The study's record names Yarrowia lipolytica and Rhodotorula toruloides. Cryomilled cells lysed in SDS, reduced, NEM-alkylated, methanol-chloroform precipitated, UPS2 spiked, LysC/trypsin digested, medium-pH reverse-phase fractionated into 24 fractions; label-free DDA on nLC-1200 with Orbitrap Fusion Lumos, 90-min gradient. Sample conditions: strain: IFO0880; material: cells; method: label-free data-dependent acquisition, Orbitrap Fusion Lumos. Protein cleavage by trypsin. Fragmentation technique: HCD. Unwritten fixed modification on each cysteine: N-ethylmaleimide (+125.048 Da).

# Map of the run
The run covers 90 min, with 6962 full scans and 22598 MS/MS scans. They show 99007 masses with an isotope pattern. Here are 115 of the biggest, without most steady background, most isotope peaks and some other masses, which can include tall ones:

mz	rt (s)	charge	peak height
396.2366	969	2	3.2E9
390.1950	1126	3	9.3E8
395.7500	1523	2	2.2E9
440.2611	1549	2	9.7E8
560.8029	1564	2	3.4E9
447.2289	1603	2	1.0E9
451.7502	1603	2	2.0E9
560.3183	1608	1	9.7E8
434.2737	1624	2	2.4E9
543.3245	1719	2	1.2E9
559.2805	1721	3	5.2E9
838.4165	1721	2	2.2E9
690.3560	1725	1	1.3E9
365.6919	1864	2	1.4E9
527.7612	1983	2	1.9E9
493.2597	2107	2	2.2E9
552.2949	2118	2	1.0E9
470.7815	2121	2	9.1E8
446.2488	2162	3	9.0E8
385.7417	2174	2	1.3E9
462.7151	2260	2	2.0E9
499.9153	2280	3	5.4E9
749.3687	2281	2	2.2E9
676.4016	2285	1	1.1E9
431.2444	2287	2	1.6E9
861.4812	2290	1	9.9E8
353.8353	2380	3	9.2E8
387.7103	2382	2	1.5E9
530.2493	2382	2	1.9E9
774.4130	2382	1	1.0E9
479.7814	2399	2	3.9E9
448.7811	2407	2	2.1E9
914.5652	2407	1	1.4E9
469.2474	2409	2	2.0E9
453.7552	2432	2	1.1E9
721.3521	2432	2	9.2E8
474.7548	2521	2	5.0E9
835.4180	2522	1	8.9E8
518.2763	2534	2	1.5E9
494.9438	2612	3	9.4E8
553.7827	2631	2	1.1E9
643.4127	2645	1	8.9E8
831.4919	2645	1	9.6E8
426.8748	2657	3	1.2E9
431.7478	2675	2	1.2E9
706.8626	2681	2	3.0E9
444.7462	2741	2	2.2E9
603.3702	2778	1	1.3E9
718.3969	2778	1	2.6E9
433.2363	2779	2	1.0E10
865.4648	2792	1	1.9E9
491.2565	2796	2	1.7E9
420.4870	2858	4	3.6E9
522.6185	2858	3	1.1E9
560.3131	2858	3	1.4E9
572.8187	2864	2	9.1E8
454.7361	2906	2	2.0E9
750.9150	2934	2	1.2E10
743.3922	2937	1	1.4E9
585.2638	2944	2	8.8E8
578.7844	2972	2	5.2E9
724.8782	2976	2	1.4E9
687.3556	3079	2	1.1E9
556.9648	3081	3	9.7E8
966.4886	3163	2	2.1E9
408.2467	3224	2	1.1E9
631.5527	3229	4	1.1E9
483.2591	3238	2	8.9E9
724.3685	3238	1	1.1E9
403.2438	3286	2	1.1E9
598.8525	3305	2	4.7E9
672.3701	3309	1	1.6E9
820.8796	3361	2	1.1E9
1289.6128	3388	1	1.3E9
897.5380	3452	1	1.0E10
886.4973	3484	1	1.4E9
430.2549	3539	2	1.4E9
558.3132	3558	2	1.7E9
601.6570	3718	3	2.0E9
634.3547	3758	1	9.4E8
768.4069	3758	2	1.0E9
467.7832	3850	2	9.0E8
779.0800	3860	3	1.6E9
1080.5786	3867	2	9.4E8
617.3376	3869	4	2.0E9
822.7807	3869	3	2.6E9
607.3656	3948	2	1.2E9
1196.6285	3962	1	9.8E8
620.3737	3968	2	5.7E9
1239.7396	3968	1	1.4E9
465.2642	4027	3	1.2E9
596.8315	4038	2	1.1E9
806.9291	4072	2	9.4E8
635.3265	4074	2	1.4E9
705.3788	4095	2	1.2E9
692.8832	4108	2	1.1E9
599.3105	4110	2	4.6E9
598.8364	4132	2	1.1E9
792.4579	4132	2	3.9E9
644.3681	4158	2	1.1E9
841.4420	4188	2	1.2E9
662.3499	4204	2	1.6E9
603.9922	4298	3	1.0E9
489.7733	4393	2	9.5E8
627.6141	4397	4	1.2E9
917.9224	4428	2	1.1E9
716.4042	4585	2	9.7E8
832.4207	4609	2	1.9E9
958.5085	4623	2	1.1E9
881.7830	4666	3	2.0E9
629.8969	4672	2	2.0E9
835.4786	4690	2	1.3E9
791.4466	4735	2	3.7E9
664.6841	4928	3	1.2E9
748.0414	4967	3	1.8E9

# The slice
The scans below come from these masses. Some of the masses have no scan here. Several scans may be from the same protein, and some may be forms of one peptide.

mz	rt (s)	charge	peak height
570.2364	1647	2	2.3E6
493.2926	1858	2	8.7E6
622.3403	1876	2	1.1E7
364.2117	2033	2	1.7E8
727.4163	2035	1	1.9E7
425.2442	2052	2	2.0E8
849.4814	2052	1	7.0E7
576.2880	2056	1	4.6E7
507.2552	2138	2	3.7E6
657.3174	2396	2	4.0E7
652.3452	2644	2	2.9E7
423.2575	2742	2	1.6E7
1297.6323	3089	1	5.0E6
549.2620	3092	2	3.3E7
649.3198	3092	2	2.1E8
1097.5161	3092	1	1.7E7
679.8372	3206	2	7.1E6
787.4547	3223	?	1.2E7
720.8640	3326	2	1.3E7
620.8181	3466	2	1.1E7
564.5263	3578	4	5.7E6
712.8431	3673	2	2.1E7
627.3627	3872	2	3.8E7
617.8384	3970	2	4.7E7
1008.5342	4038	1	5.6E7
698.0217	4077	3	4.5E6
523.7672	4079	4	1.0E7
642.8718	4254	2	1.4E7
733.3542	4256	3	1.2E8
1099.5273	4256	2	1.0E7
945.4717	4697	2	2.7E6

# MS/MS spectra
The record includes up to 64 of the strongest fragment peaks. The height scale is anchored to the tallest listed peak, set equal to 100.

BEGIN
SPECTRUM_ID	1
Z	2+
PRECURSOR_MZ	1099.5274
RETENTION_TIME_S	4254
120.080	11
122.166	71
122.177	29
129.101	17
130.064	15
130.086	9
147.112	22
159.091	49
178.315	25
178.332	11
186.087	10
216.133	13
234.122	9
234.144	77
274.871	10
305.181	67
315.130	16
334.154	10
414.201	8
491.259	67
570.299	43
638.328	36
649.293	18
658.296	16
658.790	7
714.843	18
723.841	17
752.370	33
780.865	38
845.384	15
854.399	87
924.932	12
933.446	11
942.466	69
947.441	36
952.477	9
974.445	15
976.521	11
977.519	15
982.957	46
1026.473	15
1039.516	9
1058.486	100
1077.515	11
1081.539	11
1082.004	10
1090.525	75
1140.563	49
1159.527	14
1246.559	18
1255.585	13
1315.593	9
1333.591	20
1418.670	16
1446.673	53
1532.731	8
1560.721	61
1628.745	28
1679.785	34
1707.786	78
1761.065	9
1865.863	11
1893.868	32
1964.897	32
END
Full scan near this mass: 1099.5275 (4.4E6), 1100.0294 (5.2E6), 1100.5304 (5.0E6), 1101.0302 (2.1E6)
Best hit: ANEVRPFEDTSSLNFWASK [0.99]
Protein: Ribosome production factor 2 homolog (FGENESH: predicted gene_7.414, A0A0K3CGS0)
Assignments: 147.112 (y1), 234.144 (y2), 305.181 (y3), 491.259 (y4), 638.328 (y5), 752.370 (y6), 952.477 (y8), 1039.516 (y9), 1140.563 (y10), 1255.585 (y11), 1628.745 (y14), 942.466 (y16++), 186.087 (b2), 315.130 (b3), 414.201 (b4), 570.299 (b5), 1058.486 (b9), 1159.527 (b10), 1246.559 (b11), 1333.591 (b12), 1446.673 (b13), 723.841 (b13++), 1560.721 (b14), 780.865 (b14++), 1707.786 (b15), 854.399 (b15++), 1893.868 (b16), 947.441 (b16++), 1964.897 (b17), 982.957 (b17++), 1026.473 (b18++), 129.101 (y1-H2O), 130.086 (y1-NH3), 216.133 (y2-H2O), 1315.593 (b12-H2O), 658.296 (b12-H2O++), 658.790 (b12-NH3++), 714.843 (b13-H2O++), 845.384 (b15-H2O++), 974.445 (b17-NH3++), 1532.731 (a14), 1679.785 (a15), 1865.863 (a16), 1090.525 (precursor-H2O++), 334.154 (internal FW), 120.080 (imm F), 159.091 (imm W)

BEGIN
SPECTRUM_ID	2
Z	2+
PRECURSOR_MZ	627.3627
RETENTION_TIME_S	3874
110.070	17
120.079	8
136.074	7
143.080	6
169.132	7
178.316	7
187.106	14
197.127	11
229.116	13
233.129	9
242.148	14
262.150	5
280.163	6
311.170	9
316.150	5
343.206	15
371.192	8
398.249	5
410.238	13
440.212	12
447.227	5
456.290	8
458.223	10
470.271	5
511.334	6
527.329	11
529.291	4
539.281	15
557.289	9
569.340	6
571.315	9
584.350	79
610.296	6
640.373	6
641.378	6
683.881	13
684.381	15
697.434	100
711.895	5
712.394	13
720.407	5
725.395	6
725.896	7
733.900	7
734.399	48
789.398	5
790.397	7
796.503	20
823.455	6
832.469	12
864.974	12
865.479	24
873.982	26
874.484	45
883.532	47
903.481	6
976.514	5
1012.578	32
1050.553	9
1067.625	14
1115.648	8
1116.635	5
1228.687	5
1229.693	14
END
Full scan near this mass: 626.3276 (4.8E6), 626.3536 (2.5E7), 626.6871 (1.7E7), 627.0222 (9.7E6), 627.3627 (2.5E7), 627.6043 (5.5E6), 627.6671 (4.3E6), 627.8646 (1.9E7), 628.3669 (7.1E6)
Best hit: AAVESVIGAIRPA [0.99]
Protein: Ribosome production factor 2 homolog (FGENESH: predicted gene_7.414, A0A0K3CGS0)
Assignments: 187.106 (y2), 343.206 (y3), 456.290 (y4), 527.329 (y5), 584.350 (y6), 697.434 (y7), 796.503 (y8), 883.532 (y9), 1012.578 (y10), 143.080 (b2), 242.148 (b3), 371.192 (b4), 458.223 (b5), 557.289 (b6), 1067.625 (b11), 440.212 (b5-H2O), 539.281 (b6-H2O), 229.116 (internal VE), 316.150 (internal VES), 398.249 (internal GAIR)

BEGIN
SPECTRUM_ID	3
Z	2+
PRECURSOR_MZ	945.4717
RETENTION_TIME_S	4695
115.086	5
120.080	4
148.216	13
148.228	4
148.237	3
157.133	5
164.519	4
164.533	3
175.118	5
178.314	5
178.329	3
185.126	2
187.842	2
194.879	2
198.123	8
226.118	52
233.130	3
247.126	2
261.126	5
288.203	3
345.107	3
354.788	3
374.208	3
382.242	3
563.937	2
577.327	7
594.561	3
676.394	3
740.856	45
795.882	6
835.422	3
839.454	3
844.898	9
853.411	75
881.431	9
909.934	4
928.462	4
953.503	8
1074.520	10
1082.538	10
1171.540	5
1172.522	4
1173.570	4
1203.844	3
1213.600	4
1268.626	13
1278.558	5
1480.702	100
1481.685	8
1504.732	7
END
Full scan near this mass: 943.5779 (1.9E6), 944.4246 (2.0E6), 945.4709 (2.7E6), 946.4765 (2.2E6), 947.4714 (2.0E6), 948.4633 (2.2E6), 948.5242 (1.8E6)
Best hit: AIPQPDWENYVSTTLR [0.99]
Protein: BY PROTMAP: gi|472587806|gb|EMS25302.1| Sit4-associated protein [Rhodosporidium toruloides NP11] gi|647398866|emb|CDR43112.1| RHTO0S07e08438g1_1 [Rhodosporidium toruloides] (FGENESH: predicted gene_7.282, A0A0K3CLF2)
Assignments: 175.118 (y1), 288.203 (y2), 577.327 (y5), 676.394 (y6), 839.454 (y7), 953.503 (y8), 1082.538 (y9), 1268.626 (y10), 1480.702 (y12), 740.856 (y12++), 853.411 (y14++), 185.126 (b2), 795.882 (y13-H2O++), 844.898 (y14-NH3++), 157.133 (a2), 198.123 (internal PQ-CO), 226.118 (internal PQ)

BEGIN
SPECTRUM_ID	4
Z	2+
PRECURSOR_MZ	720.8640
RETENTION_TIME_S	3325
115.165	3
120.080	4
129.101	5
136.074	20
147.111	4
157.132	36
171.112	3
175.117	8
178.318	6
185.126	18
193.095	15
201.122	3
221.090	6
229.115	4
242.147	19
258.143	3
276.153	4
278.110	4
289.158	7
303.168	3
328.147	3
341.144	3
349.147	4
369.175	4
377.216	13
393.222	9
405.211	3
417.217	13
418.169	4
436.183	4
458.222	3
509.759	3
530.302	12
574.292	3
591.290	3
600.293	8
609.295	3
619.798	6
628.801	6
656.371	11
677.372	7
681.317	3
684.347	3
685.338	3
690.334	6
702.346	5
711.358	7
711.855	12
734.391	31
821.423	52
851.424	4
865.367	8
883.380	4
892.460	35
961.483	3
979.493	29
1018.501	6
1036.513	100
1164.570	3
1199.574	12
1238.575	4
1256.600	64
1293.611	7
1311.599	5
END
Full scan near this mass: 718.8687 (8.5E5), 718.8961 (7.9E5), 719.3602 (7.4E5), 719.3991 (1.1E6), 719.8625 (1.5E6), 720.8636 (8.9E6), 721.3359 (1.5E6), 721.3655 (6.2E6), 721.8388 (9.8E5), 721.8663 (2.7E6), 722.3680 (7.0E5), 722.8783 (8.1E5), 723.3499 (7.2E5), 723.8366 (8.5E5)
Best hit: AIGYGSASGFLQNR [0.99]
Protein: Proteophosphoglycan ppg4 (FGENESH: predicted gene_3.516, A0A0K3C8X5)
Assignments: 175.117 (y1), 289.158 (y2), 417.217 (y3), 530.302 (y4), 677.372 (y5), 734.391 (y6), 821.423 (y7), 892.460 (y8), 979.493 (y9), 1036.513 (y10), 1199.574 (y11), 600.293 (y11++), 1256.600 (y12), 628.801 (y12++), 685.338 (y13++), 185.126 (b2), 242.147 (b3), 405.211 (b4), 961.483 (y9-H2O), 1018.501 (y10-H2O), 509.759 (y10-H2O++), 591.290 (y11-H2O++), 1238.575 (y12-H2O), 619.798 (y12-H2O++), 157.132 (a2), 377.216 (a4), 711.855 (precursor-H2O++), 171.112 (internal IG), 193.095 (internal GY-CO), 221.090 (internal GY), 278.110 (internal GYG), 120.080 (imm F), 136.074 (imm Y)

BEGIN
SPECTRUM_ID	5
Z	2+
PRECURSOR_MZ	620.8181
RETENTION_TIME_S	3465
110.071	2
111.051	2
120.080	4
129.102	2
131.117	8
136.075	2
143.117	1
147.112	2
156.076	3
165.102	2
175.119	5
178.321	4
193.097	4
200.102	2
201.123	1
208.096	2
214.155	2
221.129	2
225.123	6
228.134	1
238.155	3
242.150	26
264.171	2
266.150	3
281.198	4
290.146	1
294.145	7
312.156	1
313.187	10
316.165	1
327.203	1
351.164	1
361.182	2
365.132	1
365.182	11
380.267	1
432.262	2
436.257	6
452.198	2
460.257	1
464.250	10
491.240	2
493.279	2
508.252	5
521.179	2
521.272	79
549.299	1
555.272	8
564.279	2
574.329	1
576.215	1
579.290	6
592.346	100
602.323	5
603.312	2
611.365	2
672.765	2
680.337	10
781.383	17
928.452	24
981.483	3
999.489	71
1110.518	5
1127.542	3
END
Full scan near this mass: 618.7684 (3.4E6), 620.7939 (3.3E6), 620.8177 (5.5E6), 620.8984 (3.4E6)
Best hit: IQAFTTAFADR [0.99]
Protein: BY PROTMAP: gi|647398612|emb|CDR42669.1| RHTO0S07e02762g2_1 [Rhodosporidium toruloides] (FGENESH: predicted gene_7.59, A0A0K3CFU7)
Assignments: 175.119 (y1), 290.146 (y2), 361.182 (y3), 508.252 (y4), 579.290 (y5), 680.337 (y6), 781.383 (y7), 928.452 (y8), 999.489 (y9), 1127.542 (y10), 564.279 (y10++), 242.150 (b2), 313.187 (b3), 460.257 (b4), 981.483 (y9-H2O), 491.240 (y9-H2O++), 1110.518 (y10-NH3), 555.272 (y10-H2O++), 225.123 (b2-NH3), 214.155 (a2), 432.262 (a4), 200.102 (internal QA), 120.080 (imm F)

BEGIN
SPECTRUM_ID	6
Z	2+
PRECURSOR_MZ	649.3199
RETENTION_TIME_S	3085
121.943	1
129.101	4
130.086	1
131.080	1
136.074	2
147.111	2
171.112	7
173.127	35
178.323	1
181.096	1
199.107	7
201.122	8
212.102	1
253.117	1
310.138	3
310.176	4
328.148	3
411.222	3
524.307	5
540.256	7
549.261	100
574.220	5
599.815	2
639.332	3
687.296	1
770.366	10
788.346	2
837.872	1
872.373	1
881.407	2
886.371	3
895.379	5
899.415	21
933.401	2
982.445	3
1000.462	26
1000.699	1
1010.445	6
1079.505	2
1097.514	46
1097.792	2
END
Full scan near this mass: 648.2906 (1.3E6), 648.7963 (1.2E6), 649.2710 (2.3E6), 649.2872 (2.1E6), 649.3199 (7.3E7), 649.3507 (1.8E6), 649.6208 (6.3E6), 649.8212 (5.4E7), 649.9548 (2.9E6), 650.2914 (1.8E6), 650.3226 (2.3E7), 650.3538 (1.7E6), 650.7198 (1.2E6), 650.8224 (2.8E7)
Best hit: TVPTEMDLTYK [0.99]
Protein: Glucose-6-phosphate 1-dehydrogenase (RHTO0S_09e01750g, A0A061B2U4)
Assignments: 147.111 (y1), 310.176 (y2), 411.222 (y3), 524.307 (y4), 639.332 (y5), 770.366 (y6), 899.415 (y7), 1000.462 (y8), 1097.514 (y9), 549.261 (y9++), 201.122 (b2), 129.101 (y1-H2O), 130.086 (y1-NH3), 881.407 (y7-H2O), 982.445 (y8-H2O), 1079.505 (y9-H2O), 540.256 (y9-H2O++), 173.127 (a2), 171.112 (internal PT-CO), 181.096 (internal PT-H2O), 199.107 (internal PT), 310.138 (internal PTE-H2O), 328.148 (internal PTE), 574.220 (internal PTEMD), 687.296 (internal PTEMDL), 136.074 (imm Y)

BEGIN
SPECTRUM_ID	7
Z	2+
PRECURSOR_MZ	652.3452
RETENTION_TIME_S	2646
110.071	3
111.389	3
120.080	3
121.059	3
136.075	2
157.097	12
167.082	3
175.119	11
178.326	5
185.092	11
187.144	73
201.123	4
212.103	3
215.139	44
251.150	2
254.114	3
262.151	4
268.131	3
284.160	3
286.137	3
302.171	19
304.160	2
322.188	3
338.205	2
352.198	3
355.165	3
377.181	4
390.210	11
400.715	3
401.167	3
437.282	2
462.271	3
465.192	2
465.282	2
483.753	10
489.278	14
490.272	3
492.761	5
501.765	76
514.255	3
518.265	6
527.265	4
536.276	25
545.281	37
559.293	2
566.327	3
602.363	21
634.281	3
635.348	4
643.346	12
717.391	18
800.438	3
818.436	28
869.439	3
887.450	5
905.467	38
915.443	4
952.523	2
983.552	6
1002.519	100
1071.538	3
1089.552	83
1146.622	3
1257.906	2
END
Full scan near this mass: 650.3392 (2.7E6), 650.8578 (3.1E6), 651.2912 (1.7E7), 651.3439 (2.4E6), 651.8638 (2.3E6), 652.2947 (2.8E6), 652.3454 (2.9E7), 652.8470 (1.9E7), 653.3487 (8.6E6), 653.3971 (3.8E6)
Best hit: TLSPSTDLVQSR [0.99]
Protein: FAD-linked sulfhydryl oxidase ALR (AAT19DRAFT_11643, A0A2S9ZW50)
Assignments: 175.119 (y1), 262.151 (y2), 390.210 (y3), 489.278 (y4), 602.363 (y5), 717.391 (y6), 818.436 (y7), 905.467 (y8), 1002.519 (y9), 501.765 (y9++), 1089.552 (y10), 545.281 (y10++), 215.139 (b2), 302.171 (b3), 400.715 (y7-H2O++), 492.761 (y9-H2O++), 1071.538 (y10-H2O), 536.276 (y10-H2O++), 284.160 (b3-H2O), 187.144 (a2), 643.346 (precursor-H2O++), 157.097 (internal SP-CO), 167.082 (internal SP-H2O), 185.092 (internal SP), 201.123 (internal LS), 401.167 (internal PSTD), 514.255 (internal PSTDL)

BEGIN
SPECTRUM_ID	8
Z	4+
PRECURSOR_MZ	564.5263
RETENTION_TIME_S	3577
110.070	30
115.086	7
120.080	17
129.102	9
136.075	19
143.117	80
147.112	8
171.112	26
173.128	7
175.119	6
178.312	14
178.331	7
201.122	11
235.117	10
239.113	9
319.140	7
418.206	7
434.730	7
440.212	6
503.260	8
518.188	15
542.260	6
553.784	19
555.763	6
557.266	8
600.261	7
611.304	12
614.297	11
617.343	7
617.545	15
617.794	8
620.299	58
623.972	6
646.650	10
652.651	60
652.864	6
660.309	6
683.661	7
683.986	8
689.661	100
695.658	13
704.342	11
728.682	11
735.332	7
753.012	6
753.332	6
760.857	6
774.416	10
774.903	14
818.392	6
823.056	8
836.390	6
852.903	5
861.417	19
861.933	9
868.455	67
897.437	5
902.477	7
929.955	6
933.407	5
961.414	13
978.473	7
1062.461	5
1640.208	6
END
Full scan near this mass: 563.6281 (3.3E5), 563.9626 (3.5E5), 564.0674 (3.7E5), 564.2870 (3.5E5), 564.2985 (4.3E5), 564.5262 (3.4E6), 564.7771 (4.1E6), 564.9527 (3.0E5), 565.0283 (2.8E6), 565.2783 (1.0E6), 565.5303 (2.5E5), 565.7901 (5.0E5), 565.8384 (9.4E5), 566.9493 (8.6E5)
Best hit: AVEPHSNLWDTHPTFTQFK [0.99]
Protein: Ribosome production factor 2 homolog (FGENESH: predicted gene_7.414, A0A0K3CGS0)
Assignments: 147.112 (y1), 868.455 (y7), 434.730 (y7++), 503.260 (y8++), 553.784 (y9++), 611.304 (y10++), 704.342 (y11++), 861.417 (y14++), 929.955 (y15++), 620.299 (y15+++), 978.473 (y16++), 652.651 (y16+++), 695.658 (y17+++), 728.682 (y18+++), 171.112 (b2), 735.332 (b7), 129.102 (y1-H2O), 852.903 (y14-NH3++), 143.117 (a2), 235.117 (internal PH), 239.113 (internal TH), 110.070 (imm H), 120.080 (imm F)

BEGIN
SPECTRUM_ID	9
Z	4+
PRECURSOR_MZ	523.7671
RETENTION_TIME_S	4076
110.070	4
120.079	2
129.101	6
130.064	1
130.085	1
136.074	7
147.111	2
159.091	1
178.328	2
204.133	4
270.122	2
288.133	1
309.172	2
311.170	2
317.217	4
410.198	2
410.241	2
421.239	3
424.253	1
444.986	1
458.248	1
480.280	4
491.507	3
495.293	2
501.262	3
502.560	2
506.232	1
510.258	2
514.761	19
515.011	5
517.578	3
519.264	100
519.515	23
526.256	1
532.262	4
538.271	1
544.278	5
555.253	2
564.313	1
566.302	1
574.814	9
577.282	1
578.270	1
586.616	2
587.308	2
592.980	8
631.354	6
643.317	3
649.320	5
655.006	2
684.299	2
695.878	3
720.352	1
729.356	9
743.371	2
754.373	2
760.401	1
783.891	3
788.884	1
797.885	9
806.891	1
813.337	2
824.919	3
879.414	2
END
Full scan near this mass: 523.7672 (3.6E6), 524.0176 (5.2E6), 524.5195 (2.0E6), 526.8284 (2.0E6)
Best hit: EWKEEEIFRIDHYLGK [0.99]
Protein: Glucose-6-phosphate 1-dehydrogenase (RHTO0S_09e01750g, A0A061B2U4)
Assignments: 147.111 (y1), 204.133 (y2), 317.217 (y3), 480.280 (y4), 309.172 (y5++), 574.814 (y9++), 631.354 (y10++), 421.239 (y10+++), 695.878 (y11++), 760.401 (y12++), 824.919 (y13++), 592.980 (y14+++), 444.986 (y14++++), 655.006 (y15+++), 491.507 (y15++++), 806.891 (b12++), 649.320 (b15+++), 129.101 (y1-H2O), 130.085 (y1-NH3), 566.302 (y9-NH3++), 555.253 (b4-H2O), 684.299 (b5-H2O), 813.337 (b6-H2O), 729.356 (b11-H2O++), 797.885 (b12-H2O++), 879.414 (b13-H2O++), 288.133 (a2), 519.264 (precursor-H2O++++), 519.515 (precursor-NH3++++), 110.070 (imm H), 120.079 (imm F), 136.074 (imm Y), 159.091 (imm W)

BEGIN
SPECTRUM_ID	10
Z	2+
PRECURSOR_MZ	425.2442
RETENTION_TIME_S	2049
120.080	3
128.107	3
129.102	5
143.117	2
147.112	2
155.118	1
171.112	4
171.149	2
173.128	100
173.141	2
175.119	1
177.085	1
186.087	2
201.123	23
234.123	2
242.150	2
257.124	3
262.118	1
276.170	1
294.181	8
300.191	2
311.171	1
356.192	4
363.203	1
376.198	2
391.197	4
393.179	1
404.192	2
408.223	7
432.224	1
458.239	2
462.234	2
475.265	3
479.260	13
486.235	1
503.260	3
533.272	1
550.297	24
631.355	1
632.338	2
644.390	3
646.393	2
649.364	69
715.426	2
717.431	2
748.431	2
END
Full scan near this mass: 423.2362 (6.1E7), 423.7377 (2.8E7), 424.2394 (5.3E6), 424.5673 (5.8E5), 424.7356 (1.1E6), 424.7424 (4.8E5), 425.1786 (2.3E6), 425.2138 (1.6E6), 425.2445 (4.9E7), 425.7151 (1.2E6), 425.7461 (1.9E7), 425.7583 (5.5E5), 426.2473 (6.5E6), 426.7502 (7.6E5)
Best hit: TVVAANFK [0.99]
Protein: Glucose-6-phosphate 1-dehydrogenase (RHTO0S_09e01750g, A0A061B2U4)
Assignments: 147.112 (y1), 294.181 (y2), 408.223 (y3), 479.260 (y4), 550.297 (y5), 649.364 (y6), 748.431 (y7), 201.123 (b2), 300.191 (b3), 129.102 (y1-H2O), 276.170 (y2-H2O), 391.197 (y3-NH3), 462.234 (y4-NH3), 533.272 (y5-NH3), 632.338 (y6-NH3), 173.128 (a2), 143.117 (internal VA-CO), 171.112 (internal VA), 186.087 (internal AN), 234.123 (internal NF-CO), 242.150 (internal VAA), 257.124 (internal AAN), 262.118 (internal NF), 356.192 (internal VAAN), 404.192 (internal AANF), 120.080 (imm F)

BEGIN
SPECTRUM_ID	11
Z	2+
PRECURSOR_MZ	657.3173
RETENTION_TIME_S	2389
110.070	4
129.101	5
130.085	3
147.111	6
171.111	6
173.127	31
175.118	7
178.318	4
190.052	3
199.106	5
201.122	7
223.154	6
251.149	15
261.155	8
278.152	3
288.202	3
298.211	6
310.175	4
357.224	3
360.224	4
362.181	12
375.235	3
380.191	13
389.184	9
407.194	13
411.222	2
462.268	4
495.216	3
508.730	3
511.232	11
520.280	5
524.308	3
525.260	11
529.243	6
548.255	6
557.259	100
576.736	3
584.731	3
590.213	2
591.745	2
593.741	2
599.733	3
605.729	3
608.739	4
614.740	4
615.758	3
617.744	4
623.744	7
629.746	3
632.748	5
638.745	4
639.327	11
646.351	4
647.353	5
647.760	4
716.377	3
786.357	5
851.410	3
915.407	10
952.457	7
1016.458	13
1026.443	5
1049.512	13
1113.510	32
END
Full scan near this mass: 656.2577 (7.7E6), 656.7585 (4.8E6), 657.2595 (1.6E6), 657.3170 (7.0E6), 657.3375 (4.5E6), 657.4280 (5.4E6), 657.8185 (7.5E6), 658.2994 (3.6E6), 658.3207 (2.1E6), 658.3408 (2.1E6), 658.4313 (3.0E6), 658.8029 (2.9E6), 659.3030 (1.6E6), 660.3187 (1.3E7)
Compared with scan 6, the neutral mass is about 15.99 Da heavier. Recurring here: scan 6's b2, y1, y2, y3, y4 and y5. Moved by the same mass, divided by the ion's charge: scan 6's y6 to 786.357, y7 to 915.407, y8 to 1016.458, y9 to 1113.510, y9++ to 557.259.
Best hit: TVPTEM(+15.99)DLTYK [0.99]
Protein: Glucose-6-phosphate 1-dehydrogenase (RHTO0S_09e01750g, A0A061B2U4)
Assignments: 147.111 (y1), 310.175 (y2), 411.222 (y3), 524.308 (y4), 639.327 (y5), 786.357 (y6), 915.407 (y7), 1016.458 (y8), 508.730 (y8++), 1113.510 (y9), 557.259 (y9++), 201.122 (b2), 129.101 (y1-H2O), 130.085 (y1-NH3), 851.410 (y7-CH4SO), 952.457 (y8-CH4SO), 1049.512 (y9-CH4SO), 525.260 (y9-CH4SO++), 548.255 (y9-H2O++), 173.127 (a2), 171.111 (internal PT-CO), 199.106 (internal PT), 590.213 (internal PTEM(+15.99)D)

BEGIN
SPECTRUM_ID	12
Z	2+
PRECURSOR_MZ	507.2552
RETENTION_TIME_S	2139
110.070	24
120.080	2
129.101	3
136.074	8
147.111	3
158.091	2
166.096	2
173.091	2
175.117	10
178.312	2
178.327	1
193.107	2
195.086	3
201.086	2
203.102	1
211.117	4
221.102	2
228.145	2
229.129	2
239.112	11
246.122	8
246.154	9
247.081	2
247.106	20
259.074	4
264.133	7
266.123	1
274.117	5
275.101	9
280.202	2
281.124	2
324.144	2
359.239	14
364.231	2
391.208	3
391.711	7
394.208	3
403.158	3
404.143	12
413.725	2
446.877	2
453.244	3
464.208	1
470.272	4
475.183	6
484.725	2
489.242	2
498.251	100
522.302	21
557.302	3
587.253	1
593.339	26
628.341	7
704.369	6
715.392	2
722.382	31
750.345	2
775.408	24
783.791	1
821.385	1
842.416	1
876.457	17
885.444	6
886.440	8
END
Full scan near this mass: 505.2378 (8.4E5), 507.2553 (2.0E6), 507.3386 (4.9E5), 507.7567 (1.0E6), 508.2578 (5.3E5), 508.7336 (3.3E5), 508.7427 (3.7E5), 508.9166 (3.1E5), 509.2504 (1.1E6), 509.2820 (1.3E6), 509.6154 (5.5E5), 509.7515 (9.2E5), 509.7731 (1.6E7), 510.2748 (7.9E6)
Best hit: QYEAYLAR [0.99]
Protein: WW/Rsp5/WWP domain containing protein (Rt10032_c11g4436, A0A511KJ90)
Assignments: 175.117 (y1), 246.154 (y2), 359.239 (y3), 522.302 (y4), 593.339 (y5), 722.382 (y6), 885.444 (y7), 158.091 (y1-NH3), 228.145 (y2-H2O), 229.129 (y2-NH3), 704.369 (y6-H2O), 274.117 (b2-H2O), 275.101 (b2-NH3), 403.158 (b3-H2O), 404.143 (b3-NH3), 475.183 (b4-NH3), 750.345 (b6-H2O), 821.385 (b7-H2O), 264.133 (a2), 498.251 (precursor-H2O++), 173.091 (internal EA-CO), 201.086 (internal EA), 136.074 (imm Y)

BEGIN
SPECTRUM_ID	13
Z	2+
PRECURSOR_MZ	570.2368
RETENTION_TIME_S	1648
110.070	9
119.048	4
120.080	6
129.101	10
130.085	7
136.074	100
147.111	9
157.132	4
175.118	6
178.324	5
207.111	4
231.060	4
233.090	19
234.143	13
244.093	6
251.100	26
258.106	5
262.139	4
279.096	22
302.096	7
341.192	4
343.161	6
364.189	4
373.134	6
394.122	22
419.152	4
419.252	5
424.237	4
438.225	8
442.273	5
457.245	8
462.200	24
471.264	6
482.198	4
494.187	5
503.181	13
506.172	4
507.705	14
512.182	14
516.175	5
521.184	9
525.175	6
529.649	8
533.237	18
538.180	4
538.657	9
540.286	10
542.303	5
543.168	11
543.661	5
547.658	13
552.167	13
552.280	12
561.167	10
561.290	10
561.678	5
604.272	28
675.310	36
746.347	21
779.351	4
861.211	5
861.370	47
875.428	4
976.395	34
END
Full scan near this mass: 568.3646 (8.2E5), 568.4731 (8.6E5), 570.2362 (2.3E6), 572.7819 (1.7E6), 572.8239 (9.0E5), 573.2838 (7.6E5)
Best hit: YDDAAAACSK [0.99]
Protein: RRM domain-containing protein (AAT19DRAFT_16471, A0A2T0A3G0)
Assignments: 147.111 (y1), 234.143 (y2), 462.200 (y3), 533.237 (y4), 604.272 (y5), 675.310 (y6), 746.347 (y7), 861.370 (y8), 976.395 (y9), 279.096 (b2), 394.122 (b3), 129.101 (y1-H2O), 130.085 (y1-NH3), 251.100 (a2), 231.060 (internal DD), 258.106 (internal DAA), 302.096 (internal DDA), 373.134 (internal DDAA), 136.074 (imm Y)

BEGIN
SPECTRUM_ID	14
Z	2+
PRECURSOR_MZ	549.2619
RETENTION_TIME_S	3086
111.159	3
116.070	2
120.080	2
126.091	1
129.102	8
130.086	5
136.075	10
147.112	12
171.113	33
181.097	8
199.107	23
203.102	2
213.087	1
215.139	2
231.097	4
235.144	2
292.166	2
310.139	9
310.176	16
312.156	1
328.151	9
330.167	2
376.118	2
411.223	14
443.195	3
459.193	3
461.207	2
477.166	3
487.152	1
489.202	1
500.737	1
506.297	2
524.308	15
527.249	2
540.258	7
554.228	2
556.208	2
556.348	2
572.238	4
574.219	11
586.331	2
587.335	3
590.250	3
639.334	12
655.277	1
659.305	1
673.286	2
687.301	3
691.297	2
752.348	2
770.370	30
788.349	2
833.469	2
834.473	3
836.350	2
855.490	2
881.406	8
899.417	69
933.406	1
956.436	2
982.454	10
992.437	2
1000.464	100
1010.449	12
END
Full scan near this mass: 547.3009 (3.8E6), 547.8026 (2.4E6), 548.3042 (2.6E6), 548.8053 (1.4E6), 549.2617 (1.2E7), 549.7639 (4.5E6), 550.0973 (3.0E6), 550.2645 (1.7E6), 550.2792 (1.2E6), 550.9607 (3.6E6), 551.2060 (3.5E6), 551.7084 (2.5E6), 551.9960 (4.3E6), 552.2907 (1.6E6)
Against scan 6, this peptide measures about 200.12 Da lighter. The two peak together, so the shorter may have broken off the longer in the ion source. Shared peaks include that scan's y1, y2, y3, y4, y5, y6, y7 and y8.
Best hit: PTEMDLTYK [0.99]
Protein: Glucose-6-phosphate 1-dehydrogenase (RHTO0S_09e01750g, A0A061B2U4)
Assignments: 147.112 (y1), 310.176 (y2), 411.223 (y3), 524.308 (y4), 639.334 (y5), 770.370 (y6), 899.417 (y7), 1000.464 (y8), 500.737 (y8++), 199.107 (b2), 328.151 (b3), 459.193 (b4), 574.219 (b5), 687.301 (b6), 788.349 (b7), 129.102 (y1-H2O), 130.086 (y1-NH3), 292.166 (y2-H2O), 506.297 (y4-H2O), 881.406 (y7-H2O), 982.454 (y8-H2O), 181.097 (b2-H2O), 310.139 (b3-H2O), 556.208 (b5-H2O), 933.406 (b8-H2O), 171.113 (a2), 659.305 (a6), 540.258 (precursor-H2O++), 203.102 (internal TE-CO), 213.087 (internal TE-H2O), 215.139 (internal LT), 231.097 (internal TE), 312.156 (internal DLT-H2O), 330.167 (internal DLT), 376.118 (internal EMD), 461.207 (internal MDLT), 477.166 (internal TEMD), 489.202 (internal EMDL), 136.075 (imm Y)

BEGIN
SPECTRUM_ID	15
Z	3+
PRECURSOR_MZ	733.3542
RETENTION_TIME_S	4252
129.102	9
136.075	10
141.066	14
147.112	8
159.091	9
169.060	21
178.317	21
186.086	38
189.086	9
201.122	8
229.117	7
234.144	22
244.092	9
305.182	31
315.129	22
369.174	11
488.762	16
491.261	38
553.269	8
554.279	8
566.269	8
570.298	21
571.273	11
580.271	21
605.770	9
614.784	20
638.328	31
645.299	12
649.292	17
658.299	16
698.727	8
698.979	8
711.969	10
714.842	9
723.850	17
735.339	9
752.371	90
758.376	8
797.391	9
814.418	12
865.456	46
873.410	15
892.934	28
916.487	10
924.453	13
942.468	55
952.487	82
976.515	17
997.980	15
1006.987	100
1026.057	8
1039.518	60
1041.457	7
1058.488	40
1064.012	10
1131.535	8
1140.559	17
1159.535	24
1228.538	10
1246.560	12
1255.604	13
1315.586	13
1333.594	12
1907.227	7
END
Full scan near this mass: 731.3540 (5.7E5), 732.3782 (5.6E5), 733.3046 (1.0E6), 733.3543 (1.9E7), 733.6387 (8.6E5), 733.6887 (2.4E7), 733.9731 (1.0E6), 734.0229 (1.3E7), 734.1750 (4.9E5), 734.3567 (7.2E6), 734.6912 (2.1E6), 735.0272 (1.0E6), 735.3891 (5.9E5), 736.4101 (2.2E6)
The same neutral mass as scan 1, at another charge and at about the same time. Shared peaks include scan 1's y4, y5, y6, y8, y9, y10, y11 and y16++.
Best hit: ANEVRPFEDTSSLNFWASK [0.99]
Protein: Ribosome production factor 2 homolog (FGENESH: predicted gene_7.414, A0A0K3CGS0)
Assignments: 147.112 (y1), 234.144 (y2), 305.182 (y3), 491.261 (y4), 638.328 (y5), 752.371 (y6), 865.456 (y7), 952.487 (y8), 1039.518 (y9), 1140.559 (y10), 1255.604 (y11), 892.934 (y15++), 942.468 (y16++), 1006.987 (y17++), 1064.012 (y18++), 186.086 (b2), 315.129 (b3), 570.298 (b5), 814.418 (b7), 1058.488 (b9), 1159.535 (b10), 580.271 (b10++), 1246.560 (b11), 1333.594 (b12), 723.850 (b13++), 129.102 (y1-H2O), 735.339 (y6-NH3), 997.980 (y17-H2O++), 169.060 (b2-NH3), 553.269 (b5-NH3), 797.391 (b7-NH3), 1041.457 (b9-NH3), 614.784 (b11-H2O++), 1315.586 (b12-H2O), 658.299 (b12-H2O++), 714.842 (b13-H2O++), 1131.535 (a10), 189.086 (internal TS), 201.122 (internal SL), 229.117 (internal EV), 244.092 (internal NE), 159.091 (imm W)

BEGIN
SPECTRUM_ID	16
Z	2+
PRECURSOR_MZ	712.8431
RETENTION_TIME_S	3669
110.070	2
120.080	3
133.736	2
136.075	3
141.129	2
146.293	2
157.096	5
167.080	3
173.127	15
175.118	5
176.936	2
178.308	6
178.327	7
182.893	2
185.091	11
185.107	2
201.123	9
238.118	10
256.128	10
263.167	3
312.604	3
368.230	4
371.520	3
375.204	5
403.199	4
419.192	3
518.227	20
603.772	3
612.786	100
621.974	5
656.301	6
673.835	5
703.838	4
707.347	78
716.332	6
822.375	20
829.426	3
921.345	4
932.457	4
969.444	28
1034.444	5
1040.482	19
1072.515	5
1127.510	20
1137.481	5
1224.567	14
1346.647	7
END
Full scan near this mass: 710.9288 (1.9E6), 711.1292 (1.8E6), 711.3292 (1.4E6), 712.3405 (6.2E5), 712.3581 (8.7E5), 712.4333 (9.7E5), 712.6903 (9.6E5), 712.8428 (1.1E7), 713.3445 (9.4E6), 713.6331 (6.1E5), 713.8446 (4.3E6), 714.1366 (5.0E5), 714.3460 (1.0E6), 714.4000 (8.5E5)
Best hit: LSPSAFDPSNFSR [0.99]
Protein: BY PROTMAP: gi|472583782|gb|EMS21406.1| GATA transcription factor [Rhodosporidium toruloides NP11] gi|647402199|emb|CDR48480.1| RHTO0S18e00980g1_1 [Rhodosporidium toruloides] (FGENESH: predicted gene_4.90, A0A0K3CC29)
Assignments: 175.118 (y1), 707.347 (y6), 822.375 (y7), 969.444 (y8), 1040.482 (y9), 1127.510 (y10), 1224.567 (y11), 612.786 (y11++), 656.301 (y12++), 201.123 (b2), 173.127 (a2), 703.838 (precursor-H2O++), 157.096 (internal SP-CO), 167.080 (internal SP-H2O), 185.091 (internal SP), 238.118 (internal PSA-H2O), 256.128 (internal PSA), 403.199 (internal PSAF), 518.227 (internal PSAFD), 120.080 (imm F)

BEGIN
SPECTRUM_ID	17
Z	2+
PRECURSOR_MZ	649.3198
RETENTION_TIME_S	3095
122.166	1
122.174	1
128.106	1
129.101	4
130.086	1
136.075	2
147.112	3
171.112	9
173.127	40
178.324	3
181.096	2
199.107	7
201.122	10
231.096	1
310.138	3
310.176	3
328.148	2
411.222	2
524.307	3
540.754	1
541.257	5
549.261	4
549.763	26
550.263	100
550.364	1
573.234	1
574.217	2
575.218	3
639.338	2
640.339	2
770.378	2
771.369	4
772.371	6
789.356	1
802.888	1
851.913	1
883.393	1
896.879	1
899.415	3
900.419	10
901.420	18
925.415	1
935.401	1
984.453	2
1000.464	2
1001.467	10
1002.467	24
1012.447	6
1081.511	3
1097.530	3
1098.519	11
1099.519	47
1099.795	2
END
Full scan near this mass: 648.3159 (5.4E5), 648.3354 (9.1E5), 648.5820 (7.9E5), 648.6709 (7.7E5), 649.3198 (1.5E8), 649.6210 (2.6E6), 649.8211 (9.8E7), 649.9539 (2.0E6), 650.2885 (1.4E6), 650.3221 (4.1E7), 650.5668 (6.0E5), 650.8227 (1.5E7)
Same precursor as scan 6 and at about the same time. Recurring here: scan 6's y3, y4, y5, y6, y7, y8, y9 and y9++.
Best hit: TVPTEMDLTYK [0.99]
Protein: Glucose-6-phosphate 1-dehydrogenase (RHTO0S_09e01750g, A0A061B2U4)
Assignments: 147.112 (y1), 310.176 (y2), 411.222 (y3), 524.307 (y4), 639.338 (y5), 770.378 (y6), 899.415 (y7), 1000.464 (y8), 1097.530 (y9), 549.261 (y9++), 201.122 (b2), 129.101 (y1-H2O), 130.086 (y1-NH3), 540.754 (y9-NH3++), 173.127 (a2), 136.075 (imm Y)

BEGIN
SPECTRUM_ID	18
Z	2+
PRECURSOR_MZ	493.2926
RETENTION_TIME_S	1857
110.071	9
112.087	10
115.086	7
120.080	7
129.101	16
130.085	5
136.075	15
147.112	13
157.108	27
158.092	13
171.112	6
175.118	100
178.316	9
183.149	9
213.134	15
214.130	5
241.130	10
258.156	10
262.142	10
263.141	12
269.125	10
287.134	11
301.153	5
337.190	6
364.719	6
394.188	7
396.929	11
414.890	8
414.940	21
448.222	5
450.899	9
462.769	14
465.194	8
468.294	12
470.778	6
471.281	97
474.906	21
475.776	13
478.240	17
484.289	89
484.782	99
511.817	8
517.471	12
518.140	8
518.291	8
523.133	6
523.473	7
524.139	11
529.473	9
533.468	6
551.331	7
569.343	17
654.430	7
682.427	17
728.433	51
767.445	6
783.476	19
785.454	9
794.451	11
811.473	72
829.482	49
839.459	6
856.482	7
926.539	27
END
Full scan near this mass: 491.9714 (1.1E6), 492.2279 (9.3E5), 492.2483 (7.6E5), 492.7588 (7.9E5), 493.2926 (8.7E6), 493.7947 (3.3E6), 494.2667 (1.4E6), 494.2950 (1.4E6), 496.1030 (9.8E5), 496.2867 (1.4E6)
Best hit: RTPLTLER [0.99]
Protein: BY PROTMAP: gi|472587806|gb|EMS25302.1| Sit4-associated protein [Rhodosporidium toruloides NP11] gi|647398866|emb|CDR43112.1| RHTO0S07e08438g1_1 [Rhodosporidium toruloides] (FGENESH: predicted gene_7.282, A0A0K3CLF2)
Assignments: 175.118 (y1), 518.291 (y4), 728.433 (y6), 364.719 (y6++), 829.482 (y7), 258.156 (b2), 468.294 (b4), 569.343 (b5), 682.427 (b6), 811.473 (b7), 157.108 (y1-H2O), 158.092 (y1-NH3), 287.134 (y2-NH3), 241.130 (b2-NH3), 551.331 (b5-H2O), 794.451 (b7-NH3), 654.430 (a6), 783.476 (a7), 484.289 (precursor-H2O++), 484.782 (precursor-NH3++), 112.087 (imm R-NH3)

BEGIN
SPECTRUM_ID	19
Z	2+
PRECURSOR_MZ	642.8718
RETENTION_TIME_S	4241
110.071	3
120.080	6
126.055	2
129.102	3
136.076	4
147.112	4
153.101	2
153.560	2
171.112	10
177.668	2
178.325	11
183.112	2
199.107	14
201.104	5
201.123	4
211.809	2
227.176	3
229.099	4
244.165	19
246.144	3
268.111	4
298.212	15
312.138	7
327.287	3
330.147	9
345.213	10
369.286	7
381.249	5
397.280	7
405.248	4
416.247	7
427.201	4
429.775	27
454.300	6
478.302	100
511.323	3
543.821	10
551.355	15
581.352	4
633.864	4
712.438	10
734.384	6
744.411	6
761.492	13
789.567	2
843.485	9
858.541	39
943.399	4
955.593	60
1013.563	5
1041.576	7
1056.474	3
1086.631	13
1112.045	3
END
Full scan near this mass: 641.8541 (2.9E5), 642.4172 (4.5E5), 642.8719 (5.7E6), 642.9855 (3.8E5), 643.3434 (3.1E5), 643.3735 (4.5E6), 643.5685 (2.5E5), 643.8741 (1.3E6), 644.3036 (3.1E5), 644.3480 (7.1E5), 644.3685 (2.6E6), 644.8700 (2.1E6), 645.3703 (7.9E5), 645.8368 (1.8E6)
Best hit: TPMPPPLPPLPK [0.99]
Protein: RRM domain-containing protein (AAT19DRAFT_16471, A0A2T0A3G0)
Assignments: 147.112 (y1), 244.165 (y2), 454.300 (y4), 551.355 (y5), 761.492 (y7), 381.249 (y7++), 858.541 (y8), 429.775 (y8++), 955.593 (y9), 478.302 (y9++), 1086.631 (y10), 543.821 (y10++), 199.107 (b2), 330.147 (b3), 427.201 (b4), 734.384 (b7), 1041.576 (b10), 129.102 (y1-H2O), 312.138 (b3-H2O), 171.112 (a2), 633.864 (precursor-H2O++), 201.104 (internal PM-CO), 229.099 (internal PM), 405.248 (internal PPPL)

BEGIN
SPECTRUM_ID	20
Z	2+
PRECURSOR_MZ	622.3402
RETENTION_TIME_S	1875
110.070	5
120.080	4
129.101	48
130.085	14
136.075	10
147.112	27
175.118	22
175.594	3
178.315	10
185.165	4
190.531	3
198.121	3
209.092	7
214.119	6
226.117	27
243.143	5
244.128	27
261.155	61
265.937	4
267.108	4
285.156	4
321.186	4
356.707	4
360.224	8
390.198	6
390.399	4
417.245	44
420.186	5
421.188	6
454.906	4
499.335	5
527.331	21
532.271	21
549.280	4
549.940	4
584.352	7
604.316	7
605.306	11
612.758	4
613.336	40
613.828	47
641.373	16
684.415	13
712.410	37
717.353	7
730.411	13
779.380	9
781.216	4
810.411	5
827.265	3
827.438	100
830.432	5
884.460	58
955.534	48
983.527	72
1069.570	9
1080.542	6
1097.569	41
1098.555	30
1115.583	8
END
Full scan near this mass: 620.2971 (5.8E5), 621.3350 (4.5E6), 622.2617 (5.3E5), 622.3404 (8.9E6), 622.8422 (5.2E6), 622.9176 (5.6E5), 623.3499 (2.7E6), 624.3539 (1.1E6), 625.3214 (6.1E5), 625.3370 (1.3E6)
Best hit: RGSLLGGAN(+0.98)GVNK [0.99]
Protein: FGENESH: predicted gene_6.502 protein (FGENESH: predicted gene_6.502, A0A0K3CDA4)
Assignments: 147.112 (y1), 261.155 (y2), 360.224 (y3), 417.245 (y4), 532.271 (y5), 717.353 (y8), 830.432 (y9), 527.331 (b5), 584.352 (b6), 641.373 (b7), 321.186 (b7++), 712.410 (b8), 356.707 (b8++), 827.438 (b9), 884.460 (b10), 983.527 (b11), 1097.569 (b12), 129.101 (y1-H2O), 130.085 (y1-NH3), 243.143 (y2-H2O), 244.128 (y2-NH3), 1069.570 (y12-H2O), 810.411 (b9-NH3), 1080.542 (b12-NH3), 499.335 (a5), 684.415 (a8), 955.534 (a11), 613.336 (precursor-H2O++), 613.828 (precursor-NH3++), 214.119 (internal VN)

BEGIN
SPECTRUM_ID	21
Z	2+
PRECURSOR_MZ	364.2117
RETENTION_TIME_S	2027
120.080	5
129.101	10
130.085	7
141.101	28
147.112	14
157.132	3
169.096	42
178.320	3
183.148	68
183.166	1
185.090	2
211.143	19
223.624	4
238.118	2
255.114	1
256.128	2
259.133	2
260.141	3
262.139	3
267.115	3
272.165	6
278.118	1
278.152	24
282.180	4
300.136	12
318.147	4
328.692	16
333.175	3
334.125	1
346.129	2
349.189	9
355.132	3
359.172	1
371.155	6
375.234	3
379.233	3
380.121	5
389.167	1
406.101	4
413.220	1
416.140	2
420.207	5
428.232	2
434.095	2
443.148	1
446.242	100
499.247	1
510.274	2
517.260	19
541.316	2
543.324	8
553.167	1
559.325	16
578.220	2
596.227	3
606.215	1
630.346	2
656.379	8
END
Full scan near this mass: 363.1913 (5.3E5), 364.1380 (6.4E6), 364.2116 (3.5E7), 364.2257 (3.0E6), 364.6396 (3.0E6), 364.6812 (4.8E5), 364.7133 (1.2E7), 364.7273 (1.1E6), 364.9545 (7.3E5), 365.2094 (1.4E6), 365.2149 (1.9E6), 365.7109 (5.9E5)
Best hit: APIPAMK [0.99]
Protein: Glucose-6-phosphate 1-dehydrogenase (RHTO0S_09e01750g, A0A061B2U4)
Assignments: 147.112 (y1), 278.152 (y2), 349.189 (y3), 446.242 (y4), 223.624 (y4++), 559.325 (y5), 656.379 (y6), 328.692 (y6++), 169.096 (b2), 282.180 (b3), 379.233 (b4), 129.101 (y1-H2O), 130.085 (y1-NH3), 260.141 (y2-H2O), 428.232 (y4-H2O), 141.101 (a2), 183.148 (internal PI-CO), 211.143 (internal PI), 300.136 (internal PAM), 413.220 (internal IPAM), 510.274 (internal PIPAM)

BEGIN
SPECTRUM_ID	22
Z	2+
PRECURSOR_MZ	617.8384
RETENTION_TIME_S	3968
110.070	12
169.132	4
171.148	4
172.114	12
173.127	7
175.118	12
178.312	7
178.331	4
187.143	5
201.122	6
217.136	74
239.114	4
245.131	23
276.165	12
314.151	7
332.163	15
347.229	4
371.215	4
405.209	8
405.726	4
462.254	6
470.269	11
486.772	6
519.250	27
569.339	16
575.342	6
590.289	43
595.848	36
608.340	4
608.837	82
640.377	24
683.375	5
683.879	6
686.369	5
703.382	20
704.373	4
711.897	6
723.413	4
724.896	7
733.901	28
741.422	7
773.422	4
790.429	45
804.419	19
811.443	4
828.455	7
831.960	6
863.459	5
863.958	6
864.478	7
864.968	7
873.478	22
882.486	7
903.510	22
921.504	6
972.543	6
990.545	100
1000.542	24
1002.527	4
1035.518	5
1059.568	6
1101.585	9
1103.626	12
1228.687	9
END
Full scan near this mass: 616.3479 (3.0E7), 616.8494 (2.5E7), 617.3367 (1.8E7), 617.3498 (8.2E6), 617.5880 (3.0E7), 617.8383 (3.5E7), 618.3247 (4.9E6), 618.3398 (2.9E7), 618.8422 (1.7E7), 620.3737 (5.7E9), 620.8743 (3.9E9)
Best hit: MLSLSQLDTVK [0.99]
Protein: FGENESH: predicted gene_6.502 protein (FGENESH: predicted gene_6.502, A0A0K3CDA4)
Assignments: 347.229 (y3), 462.254 (y4), 575.342 (y5), 790.429 (y7), 903.510 (y8), 990.545 (y9), 1103.626 (y10), 245.131 (b2), 332.163 (b3), 773.422 (b7), 686.369 (y6-NH3), 972.543 (y9-H2O), 486.772 (y9-H2O++), 314.151 (b3-H2O), 217.136 (a2), 608.837 (precursor-H2O++), 173.127 (internal LS-CO), 201.122 (internal LS)
Likely co-fragmented peptide: DRVVVATSSSLLHTPVTLANETR/4 at m/z 617.34, with 175.118 (y1), 276.165 (y2), 405.209 (y3), 470.269 (b4), 519.250 (y4), 569.339 (b5), 590.289 (y5), 640.377 (b6), 741.422 (b7), 804.419 (y7), 828.455 (b8), 1000.542 (y9), 1101.585 (y10), 1228.687 (b12)

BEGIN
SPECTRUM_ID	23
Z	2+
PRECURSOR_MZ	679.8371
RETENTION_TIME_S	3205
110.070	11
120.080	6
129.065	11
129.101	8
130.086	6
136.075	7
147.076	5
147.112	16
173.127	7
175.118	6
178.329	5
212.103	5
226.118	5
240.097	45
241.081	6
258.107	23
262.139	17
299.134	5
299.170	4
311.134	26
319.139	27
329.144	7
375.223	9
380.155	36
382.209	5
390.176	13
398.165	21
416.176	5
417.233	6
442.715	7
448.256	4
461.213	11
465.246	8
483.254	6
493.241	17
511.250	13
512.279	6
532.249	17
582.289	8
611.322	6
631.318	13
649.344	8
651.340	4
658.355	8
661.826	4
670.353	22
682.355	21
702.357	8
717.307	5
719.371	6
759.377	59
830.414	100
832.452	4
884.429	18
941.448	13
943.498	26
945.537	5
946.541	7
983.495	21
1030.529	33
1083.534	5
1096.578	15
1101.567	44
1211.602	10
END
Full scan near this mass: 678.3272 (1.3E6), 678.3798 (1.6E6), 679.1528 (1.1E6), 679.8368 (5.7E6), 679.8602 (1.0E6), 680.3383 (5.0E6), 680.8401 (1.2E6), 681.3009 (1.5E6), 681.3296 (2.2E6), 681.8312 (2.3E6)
Best hit: no peptide assigned

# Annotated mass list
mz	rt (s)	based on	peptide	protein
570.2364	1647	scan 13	YDDAAAACSK	RRM domain-containing protein (A0A2T0A3G0)
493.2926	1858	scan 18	RTPLTLER	BY PROTMAP: gi|472587806|gb|EMS25302.1| Sit4-associated protein [Rhodosporidium toruloides NP11] gi|647398866|emb|CDR43112.1| RHTO0S07e08438g1_1 [Rhodosporidium toruloides] (A0A0K3CLF2)
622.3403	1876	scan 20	RGSLLGGAN(+0.98)GVNK	FGENESH: predicted gene_6.502 protein (A0A0K3CDA4)
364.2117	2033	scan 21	APIPAMK	Glucose-6-phosphate 1-dehydrogenase (A0A061B2U4)
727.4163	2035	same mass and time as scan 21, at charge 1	APIPAMK	Glucose-6-phosphate 1-dehydrogenase (A0A061B2U4)
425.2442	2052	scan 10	TVVAANFK	Glucose-6-phosphate 1-dehydrogenase (A0A061B2U4)
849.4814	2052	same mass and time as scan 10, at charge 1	TVVAANFK	Glucose-6-phosphate 1-dehydrogenase (A0A061B2U4)
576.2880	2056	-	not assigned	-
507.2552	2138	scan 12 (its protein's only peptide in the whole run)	QYEAYLAR	WW/Rsp5/WWP domain containing protein (A0A511KJ90) (rests on one peptide)
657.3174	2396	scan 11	TVPTEM(+15.99)DLTYK	Glucose-6-phosphate 1-dehydrogenase (A0A061B2U4)
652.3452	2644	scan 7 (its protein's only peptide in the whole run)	TLSPSTDLVQSR	FAD-linked sulfhydryl oxidase ALR (A0A2S9ZW50) (rests on one peptide)
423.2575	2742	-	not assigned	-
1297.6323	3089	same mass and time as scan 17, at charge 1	TVPTEMDLTYK	Glucose-6-phosphate 1-dehydrogenase (A0A061B2U4)
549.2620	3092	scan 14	PTEMDLTYK	Glucose-6-phosphate 1-dehydrogenase (A0A061B2U4)
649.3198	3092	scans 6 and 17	TVPTEMDLTYK	Glucose-6-phosphate 1-dehydrogenase (A0A061B2U4)
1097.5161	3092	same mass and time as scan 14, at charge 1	PTEMDLTYK	Glucose-6-phosphate 1-dehydrogenase (A0A061B2U4)
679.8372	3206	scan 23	not assigned	-
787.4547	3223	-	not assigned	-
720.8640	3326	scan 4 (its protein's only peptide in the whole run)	AIGYGSASGFLQNR	Proteophosphoglycan ppg4 (A0A0K3C8X5) (rests on one peptide)
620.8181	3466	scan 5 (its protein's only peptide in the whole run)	IQAFTTAFADR	BY PROTMAP: gi|647398612|emb|CDR42669.1| RHTO0S07e02762g2_1 [Rhodosporidium toruloides] (A0A0K3CFU7) (rests on one peptide)
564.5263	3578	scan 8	AVEPHSNLWDTHPTFTQFK	Ribosome production factor 2 homolog (A0A0K3CGS0)
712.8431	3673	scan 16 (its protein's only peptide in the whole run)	LSPSAFDPSNFSR	BY PROTMAP: gi|472583782|gb|EMS21406.1| GATA transcription factor [Rhodosporidium toruloides NP11] gi|647402199|emb|CDR48480.1| RHTO0S18e00980g1_1 [Rhodosporidium toruloides] (A0A0K3CC29) (rests on one peptide)
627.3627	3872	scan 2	AAVESVIGAIRPA	Ribosome production factor 2 homolog (A0A0K3CGS0)
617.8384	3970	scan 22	MLSLSQLDTVK	FGENESH: predicted gene_6.502 protein (A0A0K3CDA4)
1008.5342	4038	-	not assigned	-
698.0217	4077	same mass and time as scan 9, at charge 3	EWKEEEIFRIDHYLGK	Glucose-6-phosphate 1-dehydrogenase (A0A061B2U4)
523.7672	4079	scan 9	EWKEEEIFRIDHYLGK	Glucose-6-phosphate 1-dehydrogenase (A0A061B2U4)
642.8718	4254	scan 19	TPMPPPLPPLPK	RRM domain-containing protein (A0A2T0A3G0)
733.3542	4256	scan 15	ANEVRPFEDTSSLNFWASK	Ribosome production factor 2 homolog (A0A0K3CGS0)
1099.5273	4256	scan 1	ANEVRPFEDTSSLNFWASK	Ribosome production factor 2 homolog (A0A0K3CGS0)
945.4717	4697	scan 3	AIPQPDWENYVSTTLR	BY PROTMAP: gi|472587806|gb|EMS25302.1| Sit4-associated protein [Rhodosporidium toruloides NP11] gi|647398866|emb|CDR43112.1| RHTO0S07e08438g1_1 [Rhodosporidium toruloides] (A0A0K3CLF2)

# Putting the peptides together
- Scans 1, 2, 8 and 15: 3 peptides of Ribosome production factor 2 homolog (FGENESH: predicted gene_7.414, A0A0K3CGS0). These scans cover residues 68-86, 149-167 and 220-232 of its 372 residues.
- Scans 3 and 18: 2 peptides of BY PROTMAP: gi|472587806|gb|EMS25302.1| Sit4-associated protein [Rhodosporidium toruloides NP11] gi|647398866|emb|CDR43112.1| RHTO0S07e08438g1_1 [Rhodosporidium toruloides] (FGENESH: predicted gene_7.282, A0A0K3CLF2). These scans cover residues 558-565 and 875-890 of its 1282 residues.
- Scans 6, 9, 10, 11, 14, 17 and 21: 5 peptides of Glucose-6-phosphate 1-dehydrogenase (RHTO0S_09e01750g, A0A061B2U4). These scans cover residues 90-96, 154-161, 196-211 and 415-425 of its 517 residues.
- Scans 13 and 19: 2 peptides of RRM domain-containing protein (AAT19DRAFT_16471, A0A2T0A3G0). These scans cover residues 217-226 and 245-256 of its 454 residues.
- Scans 20 and 22: 2 peptides of FGENESH: predicted gene_6.502 protein (FGENESH: predicted gene_6.502, A0A0K3CDA4). These scans cover residues 872-884 and 1368-1378 of its 1516 residues.